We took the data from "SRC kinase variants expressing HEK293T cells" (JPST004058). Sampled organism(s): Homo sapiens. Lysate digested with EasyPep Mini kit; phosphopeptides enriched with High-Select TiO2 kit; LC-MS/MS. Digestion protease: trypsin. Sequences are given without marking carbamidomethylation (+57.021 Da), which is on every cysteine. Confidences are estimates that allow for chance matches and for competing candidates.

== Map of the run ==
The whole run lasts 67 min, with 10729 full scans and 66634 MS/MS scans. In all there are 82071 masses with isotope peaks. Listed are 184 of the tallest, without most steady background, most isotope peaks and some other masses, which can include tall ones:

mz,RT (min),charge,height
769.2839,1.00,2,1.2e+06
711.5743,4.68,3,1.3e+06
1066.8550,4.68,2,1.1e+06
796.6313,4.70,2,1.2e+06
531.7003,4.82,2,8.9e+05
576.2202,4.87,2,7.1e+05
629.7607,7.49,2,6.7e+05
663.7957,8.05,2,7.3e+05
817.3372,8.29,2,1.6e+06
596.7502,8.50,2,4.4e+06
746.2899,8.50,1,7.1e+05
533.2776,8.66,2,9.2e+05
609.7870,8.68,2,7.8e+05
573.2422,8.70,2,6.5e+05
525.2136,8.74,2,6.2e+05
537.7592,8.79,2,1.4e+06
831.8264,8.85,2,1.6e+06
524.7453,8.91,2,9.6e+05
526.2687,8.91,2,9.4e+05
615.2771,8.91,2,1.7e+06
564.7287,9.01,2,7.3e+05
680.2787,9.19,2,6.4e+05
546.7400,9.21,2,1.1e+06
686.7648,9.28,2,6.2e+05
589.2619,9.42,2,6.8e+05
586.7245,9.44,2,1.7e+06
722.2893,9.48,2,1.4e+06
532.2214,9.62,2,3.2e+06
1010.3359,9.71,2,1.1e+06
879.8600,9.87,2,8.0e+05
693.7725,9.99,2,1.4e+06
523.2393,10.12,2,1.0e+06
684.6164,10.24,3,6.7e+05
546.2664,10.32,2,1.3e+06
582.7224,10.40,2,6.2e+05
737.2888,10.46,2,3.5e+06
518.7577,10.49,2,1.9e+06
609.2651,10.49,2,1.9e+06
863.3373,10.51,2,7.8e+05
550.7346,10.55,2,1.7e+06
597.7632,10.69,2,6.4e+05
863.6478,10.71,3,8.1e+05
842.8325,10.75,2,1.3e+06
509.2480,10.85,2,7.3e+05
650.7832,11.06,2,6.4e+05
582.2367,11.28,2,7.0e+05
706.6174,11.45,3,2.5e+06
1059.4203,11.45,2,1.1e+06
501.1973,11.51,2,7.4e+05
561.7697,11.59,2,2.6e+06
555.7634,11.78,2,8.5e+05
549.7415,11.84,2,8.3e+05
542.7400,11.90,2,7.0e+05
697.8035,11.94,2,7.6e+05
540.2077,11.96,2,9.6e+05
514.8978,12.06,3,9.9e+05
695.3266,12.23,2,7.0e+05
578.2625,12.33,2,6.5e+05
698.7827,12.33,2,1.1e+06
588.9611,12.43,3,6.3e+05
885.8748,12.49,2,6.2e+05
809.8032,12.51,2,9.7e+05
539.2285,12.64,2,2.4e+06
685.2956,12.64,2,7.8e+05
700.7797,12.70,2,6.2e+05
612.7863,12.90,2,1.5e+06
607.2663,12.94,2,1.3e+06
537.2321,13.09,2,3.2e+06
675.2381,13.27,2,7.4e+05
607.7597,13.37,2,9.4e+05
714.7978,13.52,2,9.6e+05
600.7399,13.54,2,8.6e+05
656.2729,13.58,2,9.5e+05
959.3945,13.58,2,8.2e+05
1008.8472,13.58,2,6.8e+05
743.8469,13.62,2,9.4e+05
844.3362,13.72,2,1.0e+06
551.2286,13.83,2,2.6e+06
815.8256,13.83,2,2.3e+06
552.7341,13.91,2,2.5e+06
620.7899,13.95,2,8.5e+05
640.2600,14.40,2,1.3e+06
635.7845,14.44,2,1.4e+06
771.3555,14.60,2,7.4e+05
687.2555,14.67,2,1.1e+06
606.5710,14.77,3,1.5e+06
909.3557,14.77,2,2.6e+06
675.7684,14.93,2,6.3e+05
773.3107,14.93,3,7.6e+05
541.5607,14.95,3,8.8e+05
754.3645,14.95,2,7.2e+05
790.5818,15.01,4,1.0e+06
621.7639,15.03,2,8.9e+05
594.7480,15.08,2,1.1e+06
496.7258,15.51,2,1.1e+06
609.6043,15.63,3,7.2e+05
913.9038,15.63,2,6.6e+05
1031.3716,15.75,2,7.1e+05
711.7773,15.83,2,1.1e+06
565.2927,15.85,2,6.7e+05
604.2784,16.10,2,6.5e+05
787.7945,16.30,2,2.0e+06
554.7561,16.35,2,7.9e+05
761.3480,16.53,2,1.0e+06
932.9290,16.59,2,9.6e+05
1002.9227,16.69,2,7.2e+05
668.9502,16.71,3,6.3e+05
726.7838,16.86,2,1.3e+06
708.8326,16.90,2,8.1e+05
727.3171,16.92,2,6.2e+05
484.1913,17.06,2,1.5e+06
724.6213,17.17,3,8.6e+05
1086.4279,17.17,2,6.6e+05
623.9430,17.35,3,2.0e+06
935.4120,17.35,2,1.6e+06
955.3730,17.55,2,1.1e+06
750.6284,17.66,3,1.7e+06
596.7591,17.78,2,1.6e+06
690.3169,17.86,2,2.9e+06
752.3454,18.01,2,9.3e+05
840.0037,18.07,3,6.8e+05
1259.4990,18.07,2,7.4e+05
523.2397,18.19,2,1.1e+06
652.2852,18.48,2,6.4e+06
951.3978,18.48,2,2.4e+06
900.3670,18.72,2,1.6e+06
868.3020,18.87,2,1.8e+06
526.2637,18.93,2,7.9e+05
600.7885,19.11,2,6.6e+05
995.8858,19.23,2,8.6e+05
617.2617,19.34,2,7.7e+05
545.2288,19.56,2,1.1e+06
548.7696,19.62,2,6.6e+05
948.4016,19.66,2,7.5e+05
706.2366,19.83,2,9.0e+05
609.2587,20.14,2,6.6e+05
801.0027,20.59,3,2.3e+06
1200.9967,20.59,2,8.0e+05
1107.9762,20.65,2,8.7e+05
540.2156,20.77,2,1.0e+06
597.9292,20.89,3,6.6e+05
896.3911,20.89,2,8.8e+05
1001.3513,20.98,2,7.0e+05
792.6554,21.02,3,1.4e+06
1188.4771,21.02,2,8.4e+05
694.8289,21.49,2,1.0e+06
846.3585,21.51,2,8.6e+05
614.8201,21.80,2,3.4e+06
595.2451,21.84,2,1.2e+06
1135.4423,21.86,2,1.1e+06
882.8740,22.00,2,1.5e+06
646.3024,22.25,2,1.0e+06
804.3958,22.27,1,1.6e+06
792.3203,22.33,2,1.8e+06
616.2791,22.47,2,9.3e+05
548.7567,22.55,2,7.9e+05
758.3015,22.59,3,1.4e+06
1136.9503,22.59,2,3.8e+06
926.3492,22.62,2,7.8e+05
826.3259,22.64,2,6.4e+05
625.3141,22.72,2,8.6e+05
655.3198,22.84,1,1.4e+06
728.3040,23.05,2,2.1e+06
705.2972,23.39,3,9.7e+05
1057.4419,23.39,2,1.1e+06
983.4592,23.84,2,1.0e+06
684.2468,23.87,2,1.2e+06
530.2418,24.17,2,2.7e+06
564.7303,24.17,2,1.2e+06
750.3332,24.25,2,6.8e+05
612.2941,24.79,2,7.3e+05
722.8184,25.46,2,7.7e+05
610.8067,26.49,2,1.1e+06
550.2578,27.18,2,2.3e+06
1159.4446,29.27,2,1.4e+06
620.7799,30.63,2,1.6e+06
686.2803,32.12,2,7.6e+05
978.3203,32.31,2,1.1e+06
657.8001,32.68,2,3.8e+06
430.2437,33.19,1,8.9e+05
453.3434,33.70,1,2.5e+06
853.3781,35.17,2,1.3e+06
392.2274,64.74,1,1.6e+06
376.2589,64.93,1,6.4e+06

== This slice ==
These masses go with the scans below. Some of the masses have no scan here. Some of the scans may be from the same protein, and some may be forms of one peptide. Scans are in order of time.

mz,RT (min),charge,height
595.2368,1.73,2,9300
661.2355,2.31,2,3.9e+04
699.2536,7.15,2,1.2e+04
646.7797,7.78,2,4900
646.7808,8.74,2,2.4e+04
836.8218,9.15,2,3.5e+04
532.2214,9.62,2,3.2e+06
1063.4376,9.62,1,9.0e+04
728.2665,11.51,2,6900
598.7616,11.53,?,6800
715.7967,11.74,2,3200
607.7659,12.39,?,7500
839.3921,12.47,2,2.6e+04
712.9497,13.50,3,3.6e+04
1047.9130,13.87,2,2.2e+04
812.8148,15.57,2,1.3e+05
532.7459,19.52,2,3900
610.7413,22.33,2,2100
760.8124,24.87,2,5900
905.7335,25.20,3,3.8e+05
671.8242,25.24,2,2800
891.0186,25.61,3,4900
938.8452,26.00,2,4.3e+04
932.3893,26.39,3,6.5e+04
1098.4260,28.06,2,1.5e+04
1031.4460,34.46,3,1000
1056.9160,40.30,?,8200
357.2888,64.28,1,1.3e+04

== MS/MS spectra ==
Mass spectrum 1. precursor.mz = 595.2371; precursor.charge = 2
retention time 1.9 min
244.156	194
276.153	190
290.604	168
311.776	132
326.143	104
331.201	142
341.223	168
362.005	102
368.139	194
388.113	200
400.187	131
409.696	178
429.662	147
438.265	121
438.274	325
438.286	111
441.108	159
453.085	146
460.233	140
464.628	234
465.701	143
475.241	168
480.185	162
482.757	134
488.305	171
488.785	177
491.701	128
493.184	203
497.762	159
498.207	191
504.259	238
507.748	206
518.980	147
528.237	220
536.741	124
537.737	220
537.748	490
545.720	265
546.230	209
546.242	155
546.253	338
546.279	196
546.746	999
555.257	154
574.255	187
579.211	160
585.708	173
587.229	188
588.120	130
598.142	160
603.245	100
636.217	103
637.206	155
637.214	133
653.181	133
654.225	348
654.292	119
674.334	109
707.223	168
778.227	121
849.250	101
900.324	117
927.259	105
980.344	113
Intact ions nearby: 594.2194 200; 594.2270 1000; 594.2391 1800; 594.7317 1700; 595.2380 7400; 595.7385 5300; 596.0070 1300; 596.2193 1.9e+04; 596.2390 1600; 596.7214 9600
Sequence: S[+79.9663]RSSSS[+79.9663]PPPK
Chance of being right: 0.20
Other contenders: SRSS[+79.9663]SS[+79.9663]PPPK (0.20); SRS[+79.9663]SSS[+79.9663]PPPK (0.15); SRSSS[+79.9663]S[+79.9663]PPPK (0.10); something unlisted (0.35)
From: Serine/arginine repetitive matrix protein 2 (SRRM2, Q9UQ35), if the peptide is right
Annotation, assuming the first: y3 (341.223), y4 (438.274), b7 (849.250), b4-H3PO4 (400.187), b6-H3PO4 (654.225), parent-H3PO4++ (546.253)

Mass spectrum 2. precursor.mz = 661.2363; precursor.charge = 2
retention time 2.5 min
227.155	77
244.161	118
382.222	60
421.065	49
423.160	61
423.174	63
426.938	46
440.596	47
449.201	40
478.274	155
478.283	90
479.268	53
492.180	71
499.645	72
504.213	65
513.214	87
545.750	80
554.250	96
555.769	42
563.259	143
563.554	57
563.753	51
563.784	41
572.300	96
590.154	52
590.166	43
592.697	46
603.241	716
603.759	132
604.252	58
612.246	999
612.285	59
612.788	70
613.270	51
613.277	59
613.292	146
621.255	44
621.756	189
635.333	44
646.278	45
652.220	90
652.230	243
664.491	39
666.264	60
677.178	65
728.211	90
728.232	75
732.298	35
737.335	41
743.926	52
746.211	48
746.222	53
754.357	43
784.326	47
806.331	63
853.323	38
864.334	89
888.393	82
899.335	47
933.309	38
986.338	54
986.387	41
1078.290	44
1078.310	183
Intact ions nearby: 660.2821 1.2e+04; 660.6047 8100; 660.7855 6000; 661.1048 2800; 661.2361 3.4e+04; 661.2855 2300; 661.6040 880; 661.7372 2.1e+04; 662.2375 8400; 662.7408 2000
Sequence: [-17.0265]-QSHSS[+79.9663]SS[+79.9663]PHPK
Chance of being right: 0.70
Other contenders: [-17.0265]-QSHSS[+79.9663]S[+79.9663]SPHPK (0.15); [-17.0265]-QSHSSS[+79.9663]S[+79.9663]PHPK (0.05); [-17.0265]-QSHS[+79.9663]SSS[+79.9663]PHPK (0.05)
From: Serine/arginine repetitive matrix protein 2 (SRRM2, Q9UQ35)
Annotation, assuming the first: y2 (244.161), y4 (478.274), y6 (732.298), y8 (986.338), b4 (423.160), b5 (590.166), b6 (677.178), b9 (1078.310), y9-H3PO4++ (513.214), b5-H3PO4 (492.180), b7-H3PO4 (746.211), parent-H3PO4++ (612.246), parent-H2O++ (652.230)

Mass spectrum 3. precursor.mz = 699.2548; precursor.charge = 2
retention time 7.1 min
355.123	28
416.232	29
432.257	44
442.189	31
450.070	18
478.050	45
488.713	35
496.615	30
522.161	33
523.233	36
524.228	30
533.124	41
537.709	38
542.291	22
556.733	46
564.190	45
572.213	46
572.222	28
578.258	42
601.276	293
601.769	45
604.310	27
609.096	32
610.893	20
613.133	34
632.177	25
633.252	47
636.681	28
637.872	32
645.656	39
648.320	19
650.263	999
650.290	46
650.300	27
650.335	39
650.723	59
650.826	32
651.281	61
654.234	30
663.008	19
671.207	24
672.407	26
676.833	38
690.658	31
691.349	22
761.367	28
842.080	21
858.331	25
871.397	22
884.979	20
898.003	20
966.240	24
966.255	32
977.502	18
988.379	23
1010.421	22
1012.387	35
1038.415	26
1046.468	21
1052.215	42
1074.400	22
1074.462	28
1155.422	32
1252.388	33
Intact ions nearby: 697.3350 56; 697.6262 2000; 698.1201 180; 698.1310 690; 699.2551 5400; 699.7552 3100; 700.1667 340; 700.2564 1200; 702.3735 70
Sequence: GVS[+79.9663]SES[+79.9663]SGDREK
Chance of being right: 0.60
Other contenders: GVS[+79.9663]SESS[+79.9663]GDREK (0.25); GVS[+79.9663]S[+79.9663]ESSGDREK (0.15)
From: Splicing factor 3B subunit 2 (SF3B2, Q13435)
Annotation, assuming the first: y3 (432.257), y5 (604.310), y6 (691.349), y7 (858.331), y9 (1074.400), y9++ (537.709), b9 (966.255), y9-H3PO4++ (488.713), y10-H3PO4++ (572.222), b5-H3PO4 (442.189), b5-H2O (522.161), parent-H3PO4++ (650.263)

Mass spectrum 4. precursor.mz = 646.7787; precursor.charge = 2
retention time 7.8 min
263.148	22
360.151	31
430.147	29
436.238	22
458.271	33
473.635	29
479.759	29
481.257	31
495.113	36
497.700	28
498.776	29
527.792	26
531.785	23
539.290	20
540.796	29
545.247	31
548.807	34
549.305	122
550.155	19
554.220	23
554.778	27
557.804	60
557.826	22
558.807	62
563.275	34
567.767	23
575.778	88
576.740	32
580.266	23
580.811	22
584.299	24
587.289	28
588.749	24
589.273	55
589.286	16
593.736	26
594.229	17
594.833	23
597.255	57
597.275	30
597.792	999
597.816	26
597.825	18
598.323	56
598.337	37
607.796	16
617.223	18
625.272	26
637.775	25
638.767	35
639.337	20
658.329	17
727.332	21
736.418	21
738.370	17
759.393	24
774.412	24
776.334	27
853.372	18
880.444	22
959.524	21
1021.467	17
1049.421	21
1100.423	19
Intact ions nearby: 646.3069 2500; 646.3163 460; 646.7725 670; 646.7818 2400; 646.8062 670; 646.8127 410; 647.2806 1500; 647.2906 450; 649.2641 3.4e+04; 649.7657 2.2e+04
Sequence: S[+79.9663]RSRTS[+79.9663]PVSR
Chance of being right: 0.40
Other contenders: SRS[+79.9663]RTS[+79.9663]PVSR (0.30); SRSRT[+79.9663]S[+79.9663]PVSR (0.15); something unlisted (0.15)
From: Serine/arginine repetitive matrix protein 2 (SRRM2, Q9UQ35)
Annotation, assuming the first: y4 (458.271), y5 (625.272), y9++ (563.275), y8-H3PO4++ (436.238), b9-H2O (1100.423), parent-H3PO4++ (597.792), parent-H2O++ (637.775)

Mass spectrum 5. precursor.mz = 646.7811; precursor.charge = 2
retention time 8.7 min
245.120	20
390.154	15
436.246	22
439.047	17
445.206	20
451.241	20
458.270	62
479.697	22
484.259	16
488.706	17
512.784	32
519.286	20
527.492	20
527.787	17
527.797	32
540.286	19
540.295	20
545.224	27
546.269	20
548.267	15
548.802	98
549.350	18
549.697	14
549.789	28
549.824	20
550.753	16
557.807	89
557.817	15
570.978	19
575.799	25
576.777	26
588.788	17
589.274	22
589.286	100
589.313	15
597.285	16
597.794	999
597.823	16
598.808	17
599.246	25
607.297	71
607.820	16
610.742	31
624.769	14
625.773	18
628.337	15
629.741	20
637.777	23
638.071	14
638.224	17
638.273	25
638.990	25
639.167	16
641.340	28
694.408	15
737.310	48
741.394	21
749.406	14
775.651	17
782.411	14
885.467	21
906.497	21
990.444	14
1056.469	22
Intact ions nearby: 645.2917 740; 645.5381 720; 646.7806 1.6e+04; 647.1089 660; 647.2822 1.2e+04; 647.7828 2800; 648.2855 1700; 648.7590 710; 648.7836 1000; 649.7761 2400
Sequence: S[+79.9663]RSRTS[+79.9663]PVSR
Chance of being right: 0.55
Other contenders: SRS[+79.9663]RTS[+79.9663]PVSR (0.20); something unlisted (0.25)
From: Serine/arginine repetitive matrix protein 2 (SRRM2, Q9UQ35), if the peptide is right
Annotation, assuming the first: y4 (458.270), y2-NH3 (245.120), y6-H3PO4 (628.337), y8-H3PO4++ (436.246), b6-H3PO4 (737.310), parent-H3PO4++ (597.794), parent-H2O++ (637.777), parent-NH3++ (638.273)

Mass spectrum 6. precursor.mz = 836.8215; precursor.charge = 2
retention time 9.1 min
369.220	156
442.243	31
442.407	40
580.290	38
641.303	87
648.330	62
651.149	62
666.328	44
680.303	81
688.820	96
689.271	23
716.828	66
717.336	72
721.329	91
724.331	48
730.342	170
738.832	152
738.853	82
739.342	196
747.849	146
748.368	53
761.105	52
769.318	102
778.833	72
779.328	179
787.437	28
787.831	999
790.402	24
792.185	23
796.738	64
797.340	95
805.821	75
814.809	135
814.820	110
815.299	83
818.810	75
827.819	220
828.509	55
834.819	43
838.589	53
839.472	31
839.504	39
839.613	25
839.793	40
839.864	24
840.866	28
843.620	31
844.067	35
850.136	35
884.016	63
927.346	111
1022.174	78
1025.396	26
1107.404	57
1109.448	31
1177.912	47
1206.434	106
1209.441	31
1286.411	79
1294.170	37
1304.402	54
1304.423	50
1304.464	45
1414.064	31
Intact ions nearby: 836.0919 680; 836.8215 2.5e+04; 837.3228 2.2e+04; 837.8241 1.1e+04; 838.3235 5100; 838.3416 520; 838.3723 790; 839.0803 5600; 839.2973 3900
Sequence: TPSRHSCS[+79.9663]GSS[+79.9663]PPR
Chance of being right: 0.20
Other contenders: TPSRHS[+79.9663]CSGSS[+79.9663]PPR (0.20); TPSRHSCSGS[+79.9663]S[+79.9663]PPR (0.10); something unlisted (0.50)
From: Serine/arginine repetitive matrix protein 2 (SRRM2, Q9UQ35), if the peptide is right
Annotation, assuming the first: y3 (369.220), b4 (442.243), b6 (666.328), b11 (1304.423), b6-H2O (648.330), b11-H3PO4 (1206.434), b11-H2O (1286.411), parent-H3PO4++ (787.831), parent-H2O++ (827.819)

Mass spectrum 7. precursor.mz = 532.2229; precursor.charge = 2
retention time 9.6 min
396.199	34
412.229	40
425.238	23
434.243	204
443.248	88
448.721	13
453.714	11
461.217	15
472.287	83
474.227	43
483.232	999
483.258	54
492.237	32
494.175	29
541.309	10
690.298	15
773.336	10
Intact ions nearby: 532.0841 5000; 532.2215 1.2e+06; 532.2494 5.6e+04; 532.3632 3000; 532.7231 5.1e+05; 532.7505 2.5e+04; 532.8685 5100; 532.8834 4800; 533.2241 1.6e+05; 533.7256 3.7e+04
Sequence: S[+79.9663]RTS[+79.9663]PVTR
Chance of being right: 0.90
From: Serine/arginine repetitive matrix protein 2 (SRRM2, Q9UQ35)
Annotation: y4 (472.287), y7++ (448.721), y5-H3PO4 (541.309), b4-H3PO4 (494.175), b6-H3PO4 (690.298), parent-H3PO4++ (483.232)

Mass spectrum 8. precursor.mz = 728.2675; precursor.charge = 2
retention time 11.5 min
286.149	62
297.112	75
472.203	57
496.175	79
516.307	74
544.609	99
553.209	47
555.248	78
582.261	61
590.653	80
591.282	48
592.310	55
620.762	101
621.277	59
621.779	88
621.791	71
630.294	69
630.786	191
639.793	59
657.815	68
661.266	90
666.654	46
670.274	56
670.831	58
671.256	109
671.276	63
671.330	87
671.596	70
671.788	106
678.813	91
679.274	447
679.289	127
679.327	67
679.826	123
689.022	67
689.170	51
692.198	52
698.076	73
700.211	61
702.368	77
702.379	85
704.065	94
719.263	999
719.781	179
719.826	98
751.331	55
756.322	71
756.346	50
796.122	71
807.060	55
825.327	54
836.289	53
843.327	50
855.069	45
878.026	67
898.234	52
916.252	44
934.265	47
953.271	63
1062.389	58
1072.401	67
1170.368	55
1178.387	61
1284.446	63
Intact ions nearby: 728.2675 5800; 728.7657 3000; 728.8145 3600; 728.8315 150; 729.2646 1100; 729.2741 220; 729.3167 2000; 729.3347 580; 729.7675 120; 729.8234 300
Sequence: ERS[+79.9663]SS[+79.9663]ASSPEMK
Chance of being right: 0.25
Other contenders: ERS[+79.9663]S[+79.9663]SASSPEMK (0.15); ERSS[+79.9663]S[+79.9663]ASSPEMK (0.15); ERSSS[+79.9663]AS[+79.9663]SPEMK (0.05); something unlisted (0.40)
From: Serine/arginine repetitive matrix protein 2 (SRRM2, Q9UQ35), if the peptide is right
Annotation, assuming the first: y5 (591.282), y10 (1170.368), b2 (286.149), b10 (1178.387), y10-H3PO4 (1072.401), b5-H2O (689.170), b8-H2O (934.265), parent-H3PO4++ (679.274), parent-H2O++ (719.263)

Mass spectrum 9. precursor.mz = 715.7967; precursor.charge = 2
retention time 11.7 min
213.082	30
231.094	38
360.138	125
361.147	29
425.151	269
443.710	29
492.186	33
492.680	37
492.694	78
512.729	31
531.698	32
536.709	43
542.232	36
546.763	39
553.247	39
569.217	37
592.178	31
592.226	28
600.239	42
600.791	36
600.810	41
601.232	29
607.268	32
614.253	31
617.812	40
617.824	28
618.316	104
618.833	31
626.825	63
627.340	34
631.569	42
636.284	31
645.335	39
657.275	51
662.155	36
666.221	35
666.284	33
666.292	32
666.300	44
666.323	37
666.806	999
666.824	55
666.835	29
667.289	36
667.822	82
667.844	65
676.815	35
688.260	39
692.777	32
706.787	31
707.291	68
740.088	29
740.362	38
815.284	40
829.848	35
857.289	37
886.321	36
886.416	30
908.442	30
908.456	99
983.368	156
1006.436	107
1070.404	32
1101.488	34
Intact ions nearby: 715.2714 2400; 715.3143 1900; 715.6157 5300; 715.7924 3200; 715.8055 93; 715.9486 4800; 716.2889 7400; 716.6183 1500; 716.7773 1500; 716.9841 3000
Sequence: S[+79.9663]RTPPS[+79.9663]APSQSR
Chance of being right: 0.50
Other contenders: SRT[+79.9663]PPS[+79.9663]APSQSR (0.30); something unlisted (0.20)
From: Serine/arginine repetitive matrix protein 2 (SRRM2, Q9UQ35), if the peptide is right
Annotation, assuming the first: y6 (645.335), y9 (1006.436), b3 (425.151), b7 (857.289), y9-H3PO4 (908.456), parent-H3PO4++ (666.806), parent-H2O++ (706.787), parent-NH3++ (707.291)

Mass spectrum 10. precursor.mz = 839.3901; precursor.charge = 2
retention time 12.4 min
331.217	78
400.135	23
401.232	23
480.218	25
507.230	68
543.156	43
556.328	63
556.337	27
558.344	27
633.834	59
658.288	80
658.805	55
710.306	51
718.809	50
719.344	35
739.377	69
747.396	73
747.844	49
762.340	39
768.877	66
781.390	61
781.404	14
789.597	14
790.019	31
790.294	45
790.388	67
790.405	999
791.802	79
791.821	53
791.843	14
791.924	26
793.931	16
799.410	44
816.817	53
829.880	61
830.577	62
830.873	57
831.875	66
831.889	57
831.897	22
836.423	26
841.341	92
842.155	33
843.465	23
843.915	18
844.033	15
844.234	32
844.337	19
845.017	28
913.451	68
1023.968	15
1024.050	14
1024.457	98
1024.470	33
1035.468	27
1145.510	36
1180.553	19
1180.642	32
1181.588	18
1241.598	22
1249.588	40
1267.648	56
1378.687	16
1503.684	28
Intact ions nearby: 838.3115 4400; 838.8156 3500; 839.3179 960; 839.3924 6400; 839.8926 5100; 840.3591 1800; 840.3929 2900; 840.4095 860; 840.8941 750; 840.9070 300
Sequence: SPQANEQSVT[+79.9663]PQRR
Chance of being right: 0.55
Other contenders: something unlisted (0.45)
From: Serine/arginine repetitive matrix protein 2 (SRRM2, Q9UQ35), if the peptide is right
Annotation: y2 (331.217), y4 (556.328), y6 (836.423), y9 (1180.553), b13 (1503.684), y5-H2O (719.344), y11-H3PO4 (1267.648), b5-H2O (480.218), b10-H3PO4 (1024.470), b12-H3PO4 (1249.588), parent-H3PO4++ (790.405), parent-NH3++ (830.873)

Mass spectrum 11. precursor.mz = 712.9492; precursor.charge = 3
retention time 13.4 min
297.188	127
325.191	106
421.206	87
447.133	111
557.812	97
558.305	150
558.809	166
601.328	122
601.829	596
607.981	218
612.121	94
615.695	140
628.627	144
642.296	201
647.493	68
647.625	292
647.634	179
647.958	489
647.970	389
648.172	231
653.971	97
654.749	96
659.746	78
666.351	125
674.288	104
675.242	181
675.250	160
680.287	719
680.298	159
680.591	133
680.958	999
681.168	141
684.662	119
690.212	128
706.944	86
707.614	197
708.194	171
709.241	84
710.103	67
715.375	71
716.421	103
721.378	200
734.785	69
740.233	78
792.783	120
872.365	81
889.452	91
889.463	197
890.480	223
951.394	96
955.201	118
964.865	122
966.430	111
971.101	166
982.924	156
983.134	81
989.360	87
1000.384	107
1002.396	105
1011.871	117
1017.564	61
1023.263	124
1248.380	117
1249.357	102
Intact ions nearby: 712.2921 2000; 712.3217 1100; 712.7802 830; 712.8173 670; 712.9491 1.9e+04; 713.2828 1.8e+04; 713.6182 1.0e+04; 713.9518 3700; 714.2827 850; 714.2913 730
Sequence: HAS[+79.9663]S[+79.9663]S[+79.9663]PESPKPAPAPGSHR
Chance of being right: 0.80
Other contenders: HASS[+79.9663]S[+79.9663]PES[+79.9663]PKPAPAPGSHR (0.05); something unlisted (0.15)
From: Serine/arginine repetitive matrix protein 2 (SRRM2, Q9UQ35)
Annotation, assuming the first: y7 (721.378), y9 (889.463), y10 (1017.564), y11++ (557.812), y12++ (601.328), b5 (710.103), b10 (1248.380), b14++ (792.783), y16-H2O++ (872.365), b5-H3PO4 (612.121), b12-H3PO4++ (659.746), parent-H3PO4+++ (680.287), parent-H2O+++ (706.944)

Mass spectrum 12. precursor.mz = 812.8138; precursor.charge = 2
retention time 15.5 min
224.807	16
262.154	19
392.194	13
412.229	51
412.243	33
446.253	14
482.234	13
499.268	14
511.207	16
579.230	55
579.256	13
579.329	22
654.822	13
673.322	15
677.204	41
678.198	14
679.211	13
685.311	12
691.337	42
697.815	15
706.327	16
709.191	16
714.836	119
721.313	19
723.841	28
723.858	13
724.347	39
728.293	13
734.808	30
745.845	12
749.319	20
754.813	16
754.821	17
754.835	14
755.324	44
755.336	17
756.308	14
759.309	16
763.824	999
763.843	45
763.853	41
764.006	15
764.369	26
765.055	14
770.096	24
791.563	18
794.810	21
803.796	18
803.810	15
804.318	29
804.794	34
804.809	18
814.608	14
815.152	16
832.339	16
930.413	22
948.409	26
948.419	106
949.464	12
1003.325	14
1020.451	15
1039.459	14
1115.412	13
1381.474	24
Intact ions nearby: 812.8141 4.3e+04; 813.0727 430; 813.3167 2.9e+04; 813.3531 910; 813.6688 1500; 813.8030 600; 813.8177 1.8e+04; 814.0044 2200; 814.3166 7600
Sequence: SRS[+79.9663]VS[+79.9663]PCSNVESR
Chance of being right: 0.60
Other contenders: S[+79.9663]RSVS[+79.9663]PCSNVESR (0.30)
From: Serine/arginine repetitive matrix protein 2 (SRRM2, Q9UQ35)
Annotation, assuming the first: y2 (262.154), y6 (691.337), y8 (948.419), y9 (1115.412), y11 (1381.474), b5 (677.204), y6-H2O (673.322), y8-H2O (930.413), b4-H3PO4 (412.229), b5-H3PO4 (579.230), b8-H2O (1003.325), parent-H3PO4++ (763.824), parent-H2O++ (803.810), parent-H2O++ M+1 (804.318)

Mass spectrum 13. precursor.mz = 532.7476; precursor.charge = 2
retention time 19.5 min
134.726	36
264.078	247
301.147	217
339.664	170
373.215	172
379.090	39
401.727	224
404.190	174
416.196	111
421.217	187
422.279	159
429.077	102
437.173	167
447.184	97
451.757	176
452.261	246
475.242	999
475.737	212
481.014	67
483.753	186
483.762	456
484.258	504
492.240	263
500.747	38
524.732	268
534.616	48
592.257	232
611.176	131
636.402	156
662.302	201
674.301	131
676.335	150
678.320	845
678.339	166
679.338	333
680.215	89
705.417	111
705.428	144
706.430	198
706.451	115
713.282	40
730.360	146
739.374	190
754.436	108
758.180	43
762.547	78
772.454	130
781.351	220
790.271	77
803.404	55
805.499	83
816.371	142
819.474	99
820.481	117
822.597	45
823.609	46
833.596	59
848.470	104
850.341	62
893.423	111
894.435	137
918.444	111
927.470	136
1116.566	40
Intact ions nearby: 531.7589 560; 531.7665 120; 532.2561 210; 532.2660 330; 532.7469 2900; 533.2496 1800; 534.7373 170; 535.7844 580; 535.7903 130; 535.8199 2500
Sequence: M[+15.9949]NS[+79.9663]LTFKK
Chance of being right: 0.85
Other contenders: something unlisted (0.15)
From: Dedicator of cytokinesis protein 7 (DOCK7, Q96N67)
Annotation: y3 (422.279), y5 (636.402), y6 (803.404), b3 (429.077), b6 (790.271), y6-H3PO4 (705.428), y7-H3PO4 (819.474), parent-H3PO4++ (483.762)

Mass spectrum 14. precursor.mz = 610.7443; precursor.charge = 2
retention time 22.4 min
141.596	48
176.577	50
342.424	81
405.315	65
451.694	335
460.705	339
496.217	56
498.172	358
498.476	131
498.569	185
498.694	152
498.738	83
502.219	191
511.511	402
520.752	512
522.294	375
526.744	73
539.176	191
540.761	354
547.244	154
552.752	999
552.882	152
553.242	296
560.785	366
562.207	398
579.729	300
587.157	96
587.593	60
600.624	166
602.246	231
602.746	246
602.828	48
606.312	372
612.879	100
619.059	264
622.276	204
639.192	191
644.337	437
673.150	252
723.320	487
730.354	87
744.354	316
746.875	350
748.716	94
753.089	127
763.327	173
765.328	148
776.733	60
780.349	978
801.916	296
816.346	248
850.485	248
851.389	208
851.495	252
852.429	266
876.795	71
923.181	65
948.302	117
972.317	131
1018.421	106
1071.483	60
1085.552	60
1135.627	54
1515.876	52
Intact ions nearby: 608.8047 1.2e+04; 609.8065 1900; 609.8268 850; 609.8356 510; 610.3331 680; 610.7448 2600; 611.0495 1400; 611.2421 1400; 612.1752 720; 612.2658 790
Sequence: TTS[+79.9663]AGTGGM[+15.9949]WR
Chance of being right: 0.55
Other contenders: T[+79.9663]TSAGTGGM[+15.9949]WR (0.25); TT[+79.9663]SAGTGGM[+15.9949]WR (0.20)
From: Protein transport protein Sec61 subunit beta (SEC61B, P60468)
Annotation, assuming the first: y5 (622.276), y6 (723.320), y7 (780.349), y8 (851.389), y4-H2O (547.244), y7-NH3 (763.327), y9-H3PO4++ (460.705)

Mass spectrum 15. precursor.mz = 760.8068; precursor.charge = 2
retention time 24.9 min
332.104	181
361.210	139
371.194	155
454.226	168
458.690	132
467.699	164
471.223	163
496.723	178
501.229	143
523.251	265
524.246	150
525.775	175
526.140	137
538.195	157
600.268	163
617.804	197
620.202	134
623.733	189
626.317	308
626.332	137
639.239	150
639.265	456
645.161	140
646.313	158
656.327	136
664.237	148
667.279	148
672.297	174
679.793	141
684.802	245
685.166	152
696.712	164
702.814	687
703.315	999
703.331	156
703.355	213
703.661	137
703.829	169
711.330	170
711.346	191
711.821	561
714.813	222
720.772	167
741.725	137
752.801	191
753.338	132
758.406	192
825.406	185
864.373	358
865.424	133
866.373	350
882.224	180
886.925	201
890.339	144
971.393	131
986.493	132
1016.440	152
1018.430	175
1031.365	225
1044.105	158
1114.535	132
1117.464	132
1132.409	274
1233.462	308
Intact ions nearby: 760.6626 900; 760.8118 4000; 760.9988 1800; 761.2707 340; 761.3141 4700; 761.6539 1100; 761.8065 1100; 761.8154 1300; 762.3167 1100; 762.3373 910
Sequence: TSVTTS[+79.9663]PQSDMMR
Chance of being right: 0.98
From: Germinal-center associated nuclear protein (MCM3AP, O60318)
Annotation: y5 (639.265), y7 (864.373), y8 (1031.365), y9 (1132.409), y10 (1233.462), b4-H2O (371.194), b6-H2O (639.239), b7-H3PO4 (656.327), b11-H3PO4 (1117.464), parent-H3PO4++ (711.821)

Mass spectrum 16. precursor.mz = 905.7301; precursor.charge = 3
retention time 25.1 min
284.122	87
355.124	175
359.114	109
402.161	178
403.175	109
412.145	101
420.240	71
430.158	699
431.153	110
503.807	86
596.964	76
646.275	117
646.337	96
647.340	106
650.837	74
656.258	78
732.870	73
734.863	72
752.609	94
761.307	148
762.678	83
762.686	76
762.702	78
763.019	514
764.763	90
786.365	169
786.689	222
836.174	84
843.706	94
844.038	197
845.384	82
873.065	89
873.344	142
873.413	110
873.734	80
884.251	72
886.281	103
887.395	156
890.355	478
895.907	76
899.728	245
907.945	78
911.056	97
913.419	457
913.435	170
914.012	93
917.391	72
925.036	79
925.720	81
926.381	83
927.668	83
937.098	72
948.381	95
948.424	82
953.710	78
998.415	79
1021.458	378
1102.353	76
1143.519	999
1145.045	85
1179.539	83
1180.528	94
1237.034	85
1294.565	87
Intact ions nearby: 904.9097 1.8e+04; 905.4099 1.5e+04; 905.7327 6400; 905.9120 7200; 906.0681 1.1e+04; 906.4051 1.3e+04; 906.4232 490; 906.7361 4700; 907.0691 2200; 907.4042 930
Sequence: GEGDAPFSEPGTTSTQRPSS[+79.9663]PETATK
Chance of being right: 0.60
Other contenders: GEGDAPFSEPGTTSTQRPS[+79.9663]SPETATK (0.15); GEGDAPFSEPGTTS[+79.9663]TQRPSSPETATK (0.05); something unlisted (0.20)
From: Serine/arginine repetitive matrix protein 2 (SRRM2, Q9UQ35), if the peptide is right
Annotation, assuming the first: y4 (420.240), y6 (646.337), y17++ (913.419), y19++ (1021.458), y21++ (1143.519), y24+++ (843.706), b4 (359.114), b5 (430.158), b8 (761.307), b9 (890.355), b5-H2O (412.145), b7-H2O (656.258), a5 (402.161), parent-H3PO4+++ (873.065), parent-H2O+++ (899.728), internal DAP (284.122), y24+++ M+1 (844.038)

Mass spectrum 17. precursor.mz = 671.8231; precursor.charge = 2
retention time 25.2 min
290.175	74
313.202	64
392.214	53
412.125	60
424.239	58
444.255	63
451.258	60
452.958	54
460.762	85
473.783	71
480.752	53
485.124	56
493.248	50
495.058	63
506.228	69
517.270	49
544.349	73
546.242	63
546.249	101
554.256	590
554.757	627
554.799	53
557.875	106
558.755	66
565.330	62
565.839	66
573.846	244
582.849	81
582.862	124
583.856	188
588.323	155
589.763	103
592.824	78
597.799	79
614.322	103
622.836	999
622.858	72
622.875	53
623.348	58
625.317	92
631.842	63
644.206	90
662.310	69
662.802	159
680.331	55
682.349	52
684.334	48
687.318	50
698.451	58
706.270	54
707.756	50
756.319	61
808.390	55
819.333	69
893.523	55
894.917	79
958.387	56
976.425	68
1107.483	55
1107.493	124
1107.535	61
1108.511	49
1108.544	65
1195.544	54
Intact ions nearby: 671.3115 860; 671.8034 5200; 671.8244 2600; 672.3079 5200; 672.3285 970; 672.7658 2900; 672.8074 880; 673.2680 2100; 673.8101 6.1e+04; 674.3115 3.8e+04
Sequence: S[+79.9663]RSRT[+79.9663]PLLPR
Chance of being right: 0.20
Other contenders: S[+79.9663]RS[+79.9663]RTPLLPR (0.10); something unlisted (0.70)
From: Serine/arginine repetitive matrix protein 2 (SRRM2, Q9UQ35), if the peptide is right
Annotation, assuming the first: y9++ (588.323), b7 (958.387), parent-H3PO4++ (622.836)

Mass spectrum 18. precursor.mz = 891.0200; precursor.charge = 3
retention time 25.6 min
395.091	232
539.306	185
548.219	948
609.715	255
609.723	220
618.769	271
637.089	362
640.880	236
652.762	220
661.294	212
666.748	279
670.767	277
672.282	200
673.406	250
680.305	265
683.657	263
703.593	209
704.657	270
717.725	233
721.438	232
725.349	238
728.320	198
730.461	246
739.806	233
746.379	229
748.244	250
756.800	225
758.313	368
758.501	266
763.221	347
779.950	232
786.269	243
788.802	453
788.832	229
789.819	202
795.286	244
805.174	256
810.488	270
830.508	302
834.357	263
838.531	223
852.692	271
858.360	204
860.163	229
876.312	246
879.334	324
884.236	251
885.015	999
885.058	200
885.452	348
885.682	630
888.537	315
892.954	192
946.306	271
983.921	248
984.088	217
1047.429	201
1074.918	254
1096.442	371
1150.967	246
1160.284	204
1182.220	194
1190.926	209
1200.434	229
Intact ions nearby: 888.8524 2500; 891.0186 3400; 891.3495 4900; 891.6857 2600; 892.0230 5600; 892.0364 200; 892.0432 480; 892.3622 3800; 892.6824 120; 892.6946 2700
Sequence: unidentified

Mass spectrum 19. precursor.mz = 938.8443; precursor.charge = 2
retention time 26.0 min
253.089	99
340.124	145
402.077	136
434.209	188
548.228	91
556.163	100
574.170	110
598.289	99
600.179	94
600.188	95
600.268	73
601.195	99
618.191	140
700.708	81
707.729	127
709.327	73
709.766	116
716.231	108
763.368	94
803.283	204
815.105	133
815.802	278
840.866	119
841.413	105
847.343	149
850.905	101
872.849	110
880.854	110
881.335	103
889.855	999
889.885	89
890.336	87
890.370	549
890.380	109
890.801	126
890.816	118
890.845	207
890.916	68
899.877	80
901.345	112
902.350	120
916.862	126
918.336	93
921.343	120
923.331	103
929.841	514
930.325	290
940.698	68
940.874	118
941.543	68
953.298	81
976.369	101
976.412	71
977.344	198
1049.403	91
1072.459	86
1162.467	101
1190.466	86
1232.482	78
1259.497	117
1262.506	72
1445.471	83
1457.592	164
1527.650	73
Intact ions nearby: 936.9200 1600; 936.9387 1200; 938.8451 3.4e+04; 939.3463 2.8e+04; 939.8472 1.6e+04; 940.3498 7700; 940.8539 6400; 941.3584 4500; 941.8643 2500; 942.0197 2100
Sequence: DHS[+79.9663]PTPSVFNS[+79.9663]DEER
Chance of being right: 0.65
Other contenders: DHSPT[+79.9663]PSVFNS[+79.9663]DEER (0.20); DHS[+79.9663]PTPS[+79.9663]VFNSDEER (0.10)
From: Pre-mRNA 3'-end-processing factor FIP1 (FIP1L1, Q6UN15)
Annotation, assuming the first: y4 (548.228), y10 (1259.497), y12 (1457.592), y14++ (881.335), b2 (253.089), b5 (618.191), b8 (901.345), b10 (1162.467), b3-H2O (402.077), b5-H2O (600.179), parent-H3PO4++ (889.855), parent-H2O++ (929.841), parent-NH3++ (930.325), b8 M+1 (902.350)

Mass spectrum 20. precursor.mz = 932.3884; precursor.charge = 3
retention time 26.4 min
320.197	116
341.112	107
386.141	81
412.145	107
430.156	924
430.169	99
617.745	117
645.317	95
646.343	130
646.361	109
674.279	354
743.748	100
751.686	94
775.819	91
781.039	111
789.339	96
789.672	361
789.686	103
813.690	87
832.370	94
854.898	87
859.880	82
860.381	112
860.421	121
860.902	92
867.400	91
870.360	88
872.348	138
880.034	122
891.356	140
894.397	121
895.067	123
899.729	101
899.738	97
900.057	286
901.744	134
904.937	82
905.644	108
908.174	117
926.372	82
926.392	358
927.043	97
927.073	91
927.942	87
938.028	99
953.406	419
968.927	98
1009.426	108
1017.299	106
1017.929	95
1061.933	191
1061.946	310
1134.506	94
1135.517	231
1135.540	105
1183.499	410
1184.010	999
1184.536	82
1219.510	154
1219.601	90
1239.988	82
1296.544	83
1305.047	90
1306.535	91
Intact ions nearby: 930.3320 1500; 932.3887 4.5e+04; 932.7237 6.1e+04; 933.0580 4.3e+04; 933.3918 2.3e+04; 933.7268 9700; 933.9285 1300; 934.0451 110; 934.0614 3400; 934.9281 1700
Sequence: GEGDAPFSEPGTTSTQRPS[+79.9663]S[+79.9663]PETATK
Chance of being right: 0.55
Other contenders: GEGDAPFSEPGTTS[+79.9663]TQRPSS[+79.9663]PETATK (0.10); GEGDAPFSEPGTT[+79.9663]STQRPSS[+79.9663]PETATK (0.05); GEGDAPFSEPGT[+79.9663]TSTQRPSS[+79.9663]PETATK (0.05); something unlisted (0.25)
From: Serine/arginine repetitive matrix protein 2 (SRRM2, Q9UQ35), if the peptide is right
Annotation, assuming the first: y6 (646.343), y17++ (953.406), y18++ (1017.929), y21++ (1183.499), y24++ (1305.047), b5 (430.156), b7 (674.279), b17++ (859.880), y10-H3PO4 (1135.517), y18-H3PO4++ (968.927), y21-H3PO4++ (1134.506), y24-NH3++ (1296.544), b4-H2O (341.112), b5-H2O (412.145), b9-H2O (872.348), parent-H3PO4+++ (899.729), parent-H2O+++ (926.392), b17++ M+1 (860.381), parent-H3PO4+++ M+1 (900.057), y21++ M+1 (1184.010)

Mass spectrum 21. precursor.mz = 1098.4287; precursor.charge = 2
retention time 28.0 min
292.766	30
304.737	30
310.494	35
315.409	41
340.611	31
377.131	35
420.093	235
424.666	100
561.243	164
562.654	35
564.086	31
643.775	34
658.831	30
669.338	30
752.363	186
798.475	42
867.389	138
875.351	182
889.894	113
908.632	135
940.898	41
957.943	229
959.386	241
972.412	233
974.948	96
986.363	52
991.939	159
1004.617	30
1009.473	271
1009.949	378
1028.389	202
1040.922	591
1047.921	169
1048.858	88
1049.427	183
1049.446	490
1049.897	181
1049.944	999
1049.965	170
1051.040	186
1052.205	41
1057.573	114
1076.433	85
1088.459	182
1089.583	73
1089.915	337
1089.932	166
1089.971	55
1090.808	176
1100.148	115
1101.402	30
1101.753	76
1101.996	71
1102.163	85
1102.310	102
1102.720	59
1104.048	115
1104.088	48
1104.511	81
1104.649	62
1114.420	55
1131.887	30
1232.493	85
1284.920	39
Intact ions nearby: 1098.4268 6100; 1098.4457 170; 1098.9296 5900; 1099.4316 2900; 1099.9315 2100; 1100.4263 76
Sequence: DHS[+79.9663]PTPSVFNS[+79.9663]DEERYR
Chance of being right: 0.70
Other contenders: DHS[+79.9663]PTPS[+79.9663]VFNSDEERYR (0.10); something unlisted (0.20)
From: Pre-mRNA 3'-end-processing factor FIP1 (FIP1L1, Q6UN15), if the peptide is right
Annotation, assuming the first: y5 (752.363), y6 (867.389), y16++ (1040.922), b3 (420.093), y16-H3PO4++ (991.939), parent-H3PO4++ (1049.446), parent-NH3++ (1089.915), parent-H3PO4++ M+1 (1049.944)

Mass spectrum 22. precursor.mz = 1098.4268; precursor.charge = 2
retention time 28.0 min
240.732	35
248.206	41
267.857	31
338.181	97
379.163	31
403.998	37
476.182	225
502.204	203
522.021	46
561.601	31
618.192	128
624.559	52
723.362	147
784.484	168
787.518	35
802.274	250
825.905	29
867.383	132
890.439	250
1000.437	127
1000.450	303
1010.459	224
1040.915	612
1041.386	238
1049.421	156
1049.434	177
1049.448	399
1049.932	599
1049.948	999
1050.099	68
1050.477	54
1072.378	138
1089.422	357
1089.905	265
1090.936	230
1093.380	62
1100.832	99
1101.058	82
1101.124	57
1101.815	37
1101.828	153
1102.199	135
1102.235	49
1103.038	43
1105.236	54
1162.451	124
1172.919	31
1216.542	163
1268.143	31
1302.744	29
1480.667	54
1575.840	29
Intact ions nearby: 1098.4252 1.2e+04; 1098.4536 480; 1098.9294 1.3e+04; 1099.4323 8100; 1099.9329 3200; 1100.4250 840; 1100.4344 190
Sequence: DHS[+79.9663]PTPSVFNS[+79.9663]DEERYR
Chance of being right: 0.45
Other contenders: DHSPT[+79.9663]PSVFNS[+79.9663]DEERYR (0.35); something unlisted (0.20)
From: Pre-mRNA 3'-end-processing factor FIP1 (FIP1L1, Q6UN15), if the peptide is right
Annotation, assuming the first: y2 (338.181), y6 (867.383), y16++ (1040.915), b5 (618.192), b7 (802.274), b10 (1162.451), y12-H3PO4 (1480.667), parent-H3PO4++ (1049.434), parent-H2O++ (1089.422), parent-NH3++ (1089.905)

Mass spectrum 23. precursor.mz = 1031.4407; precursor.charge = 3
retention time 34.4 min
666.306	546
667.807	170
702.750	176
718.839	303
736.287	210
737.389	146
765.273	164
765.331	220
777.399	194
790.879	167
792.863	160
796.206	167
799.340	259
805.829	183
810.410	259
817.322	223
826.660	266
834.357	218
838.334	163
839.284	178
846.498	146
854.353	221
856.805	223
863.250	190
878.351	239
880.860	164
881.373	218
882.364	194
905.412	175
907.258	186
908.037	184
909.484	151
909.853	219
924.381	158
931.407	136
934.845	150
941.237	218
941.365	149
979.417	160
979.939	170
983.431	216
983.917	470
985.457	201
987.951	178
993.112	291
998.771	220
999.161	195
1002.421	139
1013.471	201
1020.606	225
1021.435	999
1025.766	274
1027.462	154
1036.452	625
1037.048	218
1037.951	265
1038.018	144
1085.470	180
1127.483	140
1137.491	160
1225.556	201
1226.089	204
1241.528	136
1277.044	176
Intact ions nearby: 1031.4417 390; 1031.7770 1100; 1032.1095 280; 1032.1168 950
Sequence: no reliable match

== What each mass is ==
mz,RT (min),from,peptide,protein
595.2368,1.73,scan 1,S[+79.9663]RSSSS[+79.9663]PPPK (only a guess),"SRRM2, if the peptide is right"
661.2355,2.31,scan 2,[-17.0265]-QSHSS[+79.9663]SS[+79.9663]PHPK (site uncertain),SRRM2
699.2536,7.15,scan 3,GVS[+79.9663]SES[+79.9663]SGDREK (site uncertain),SF3B2
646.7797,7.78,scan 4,S[+79.9663]RSRTS[+79.9663]PVSR (site uncertain),SRRM2
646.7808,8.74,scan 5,S[+79.9663]RSRTS[+79.9663]PVSR (uncertain),"SRRM2, if the peptide is right"
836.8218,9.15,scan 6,TPSRHSCS[+79.9663]GSS[+79.9663]PPR (only a guess),"SRRM2, if the peptide is right"
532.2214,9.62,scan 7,S[+79.9663]RTS[+79.9663]PVTR,SRRM2
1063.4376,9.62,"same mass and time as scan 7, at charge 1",S[+79.9663]RTS[+79.9663]PVTR,SRRM2
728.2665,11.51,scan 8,ERS[+79.9663]SS[+79.9663]ASSPEMK (only a guess),"SRRM2, if the peptide is right"
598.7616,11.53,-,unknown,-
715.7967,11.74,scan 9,S[+79.9663]RTPPS[+79.9663]APSQSR (only a guess),"SRRM2, if the peptide is right"
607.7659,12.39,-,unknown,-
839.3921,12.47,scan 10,SPQANEQSVT[+79.9663]PQRR (uncertain),"SRRM2, if the peptide is right"
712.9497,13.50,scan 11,HAS[+79.9663]S[+79.9663]S[+79.9663]PESPKPAPAPGSHR (site uncertain),SRRM2
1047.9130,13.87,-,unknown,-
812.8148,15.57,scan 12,SRS[+79.9663]VS[+79.9663]PCSNVESR (site uncertain),SRRM2
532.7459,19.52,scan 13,M[+15.9949]NS[+79.9663]LTFKK,DOCK7
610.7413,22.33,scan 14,TTS[+79.9663]AGTGGM[+15.9949]WR (site uncertain),SEC61B
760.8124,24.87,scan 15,TSVTTS[+79.9663]PQSDMMR,MCM3AP
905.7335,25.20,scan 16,GEGDAPFSEPGTTSTQRPSS[+79.9663]PETATK (uncertain),"SRRM2, if the peptide is right"
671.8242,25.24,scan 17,S[+79.9663]RSRT[+79.9663]PLLPR (only a guess),"SRRM2, if the peptide is right"
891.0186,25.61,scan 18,unknown,-
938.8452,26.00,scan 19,DHS[+79.9663]PTPSVFNS[+79.9663]DEER (site uncertain),FIP1L1
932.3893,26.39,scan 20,GEGDAPFSEPGTTSTQRPS[+79.9663]S[+79.9663]PETATK (uncertain),"SRRM2, if the peptide is right"
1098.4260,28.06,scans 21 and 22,DHS[+79.9663]PTPSVFNS[+79.9663]DEERYR (uncertain),"FIP1L1, if the peptide is right"
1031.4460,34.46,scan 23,unknown,-
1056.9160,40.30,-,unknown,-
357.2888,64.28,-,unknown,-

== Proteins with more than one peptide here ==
- Scans 2, 4, 7, 11 and 12: 5 peptides of Serine/arginine repetitive matrix protein 2 (SRRM2, Q9UQ35). These scans cover residues 433-451, 833-843, 950-962, 1888-1897 and 1984-1991 of its 2752 residues. Scans 1, 5, 6, 8, 9, 10, 16, 17 and 20 may belong here too.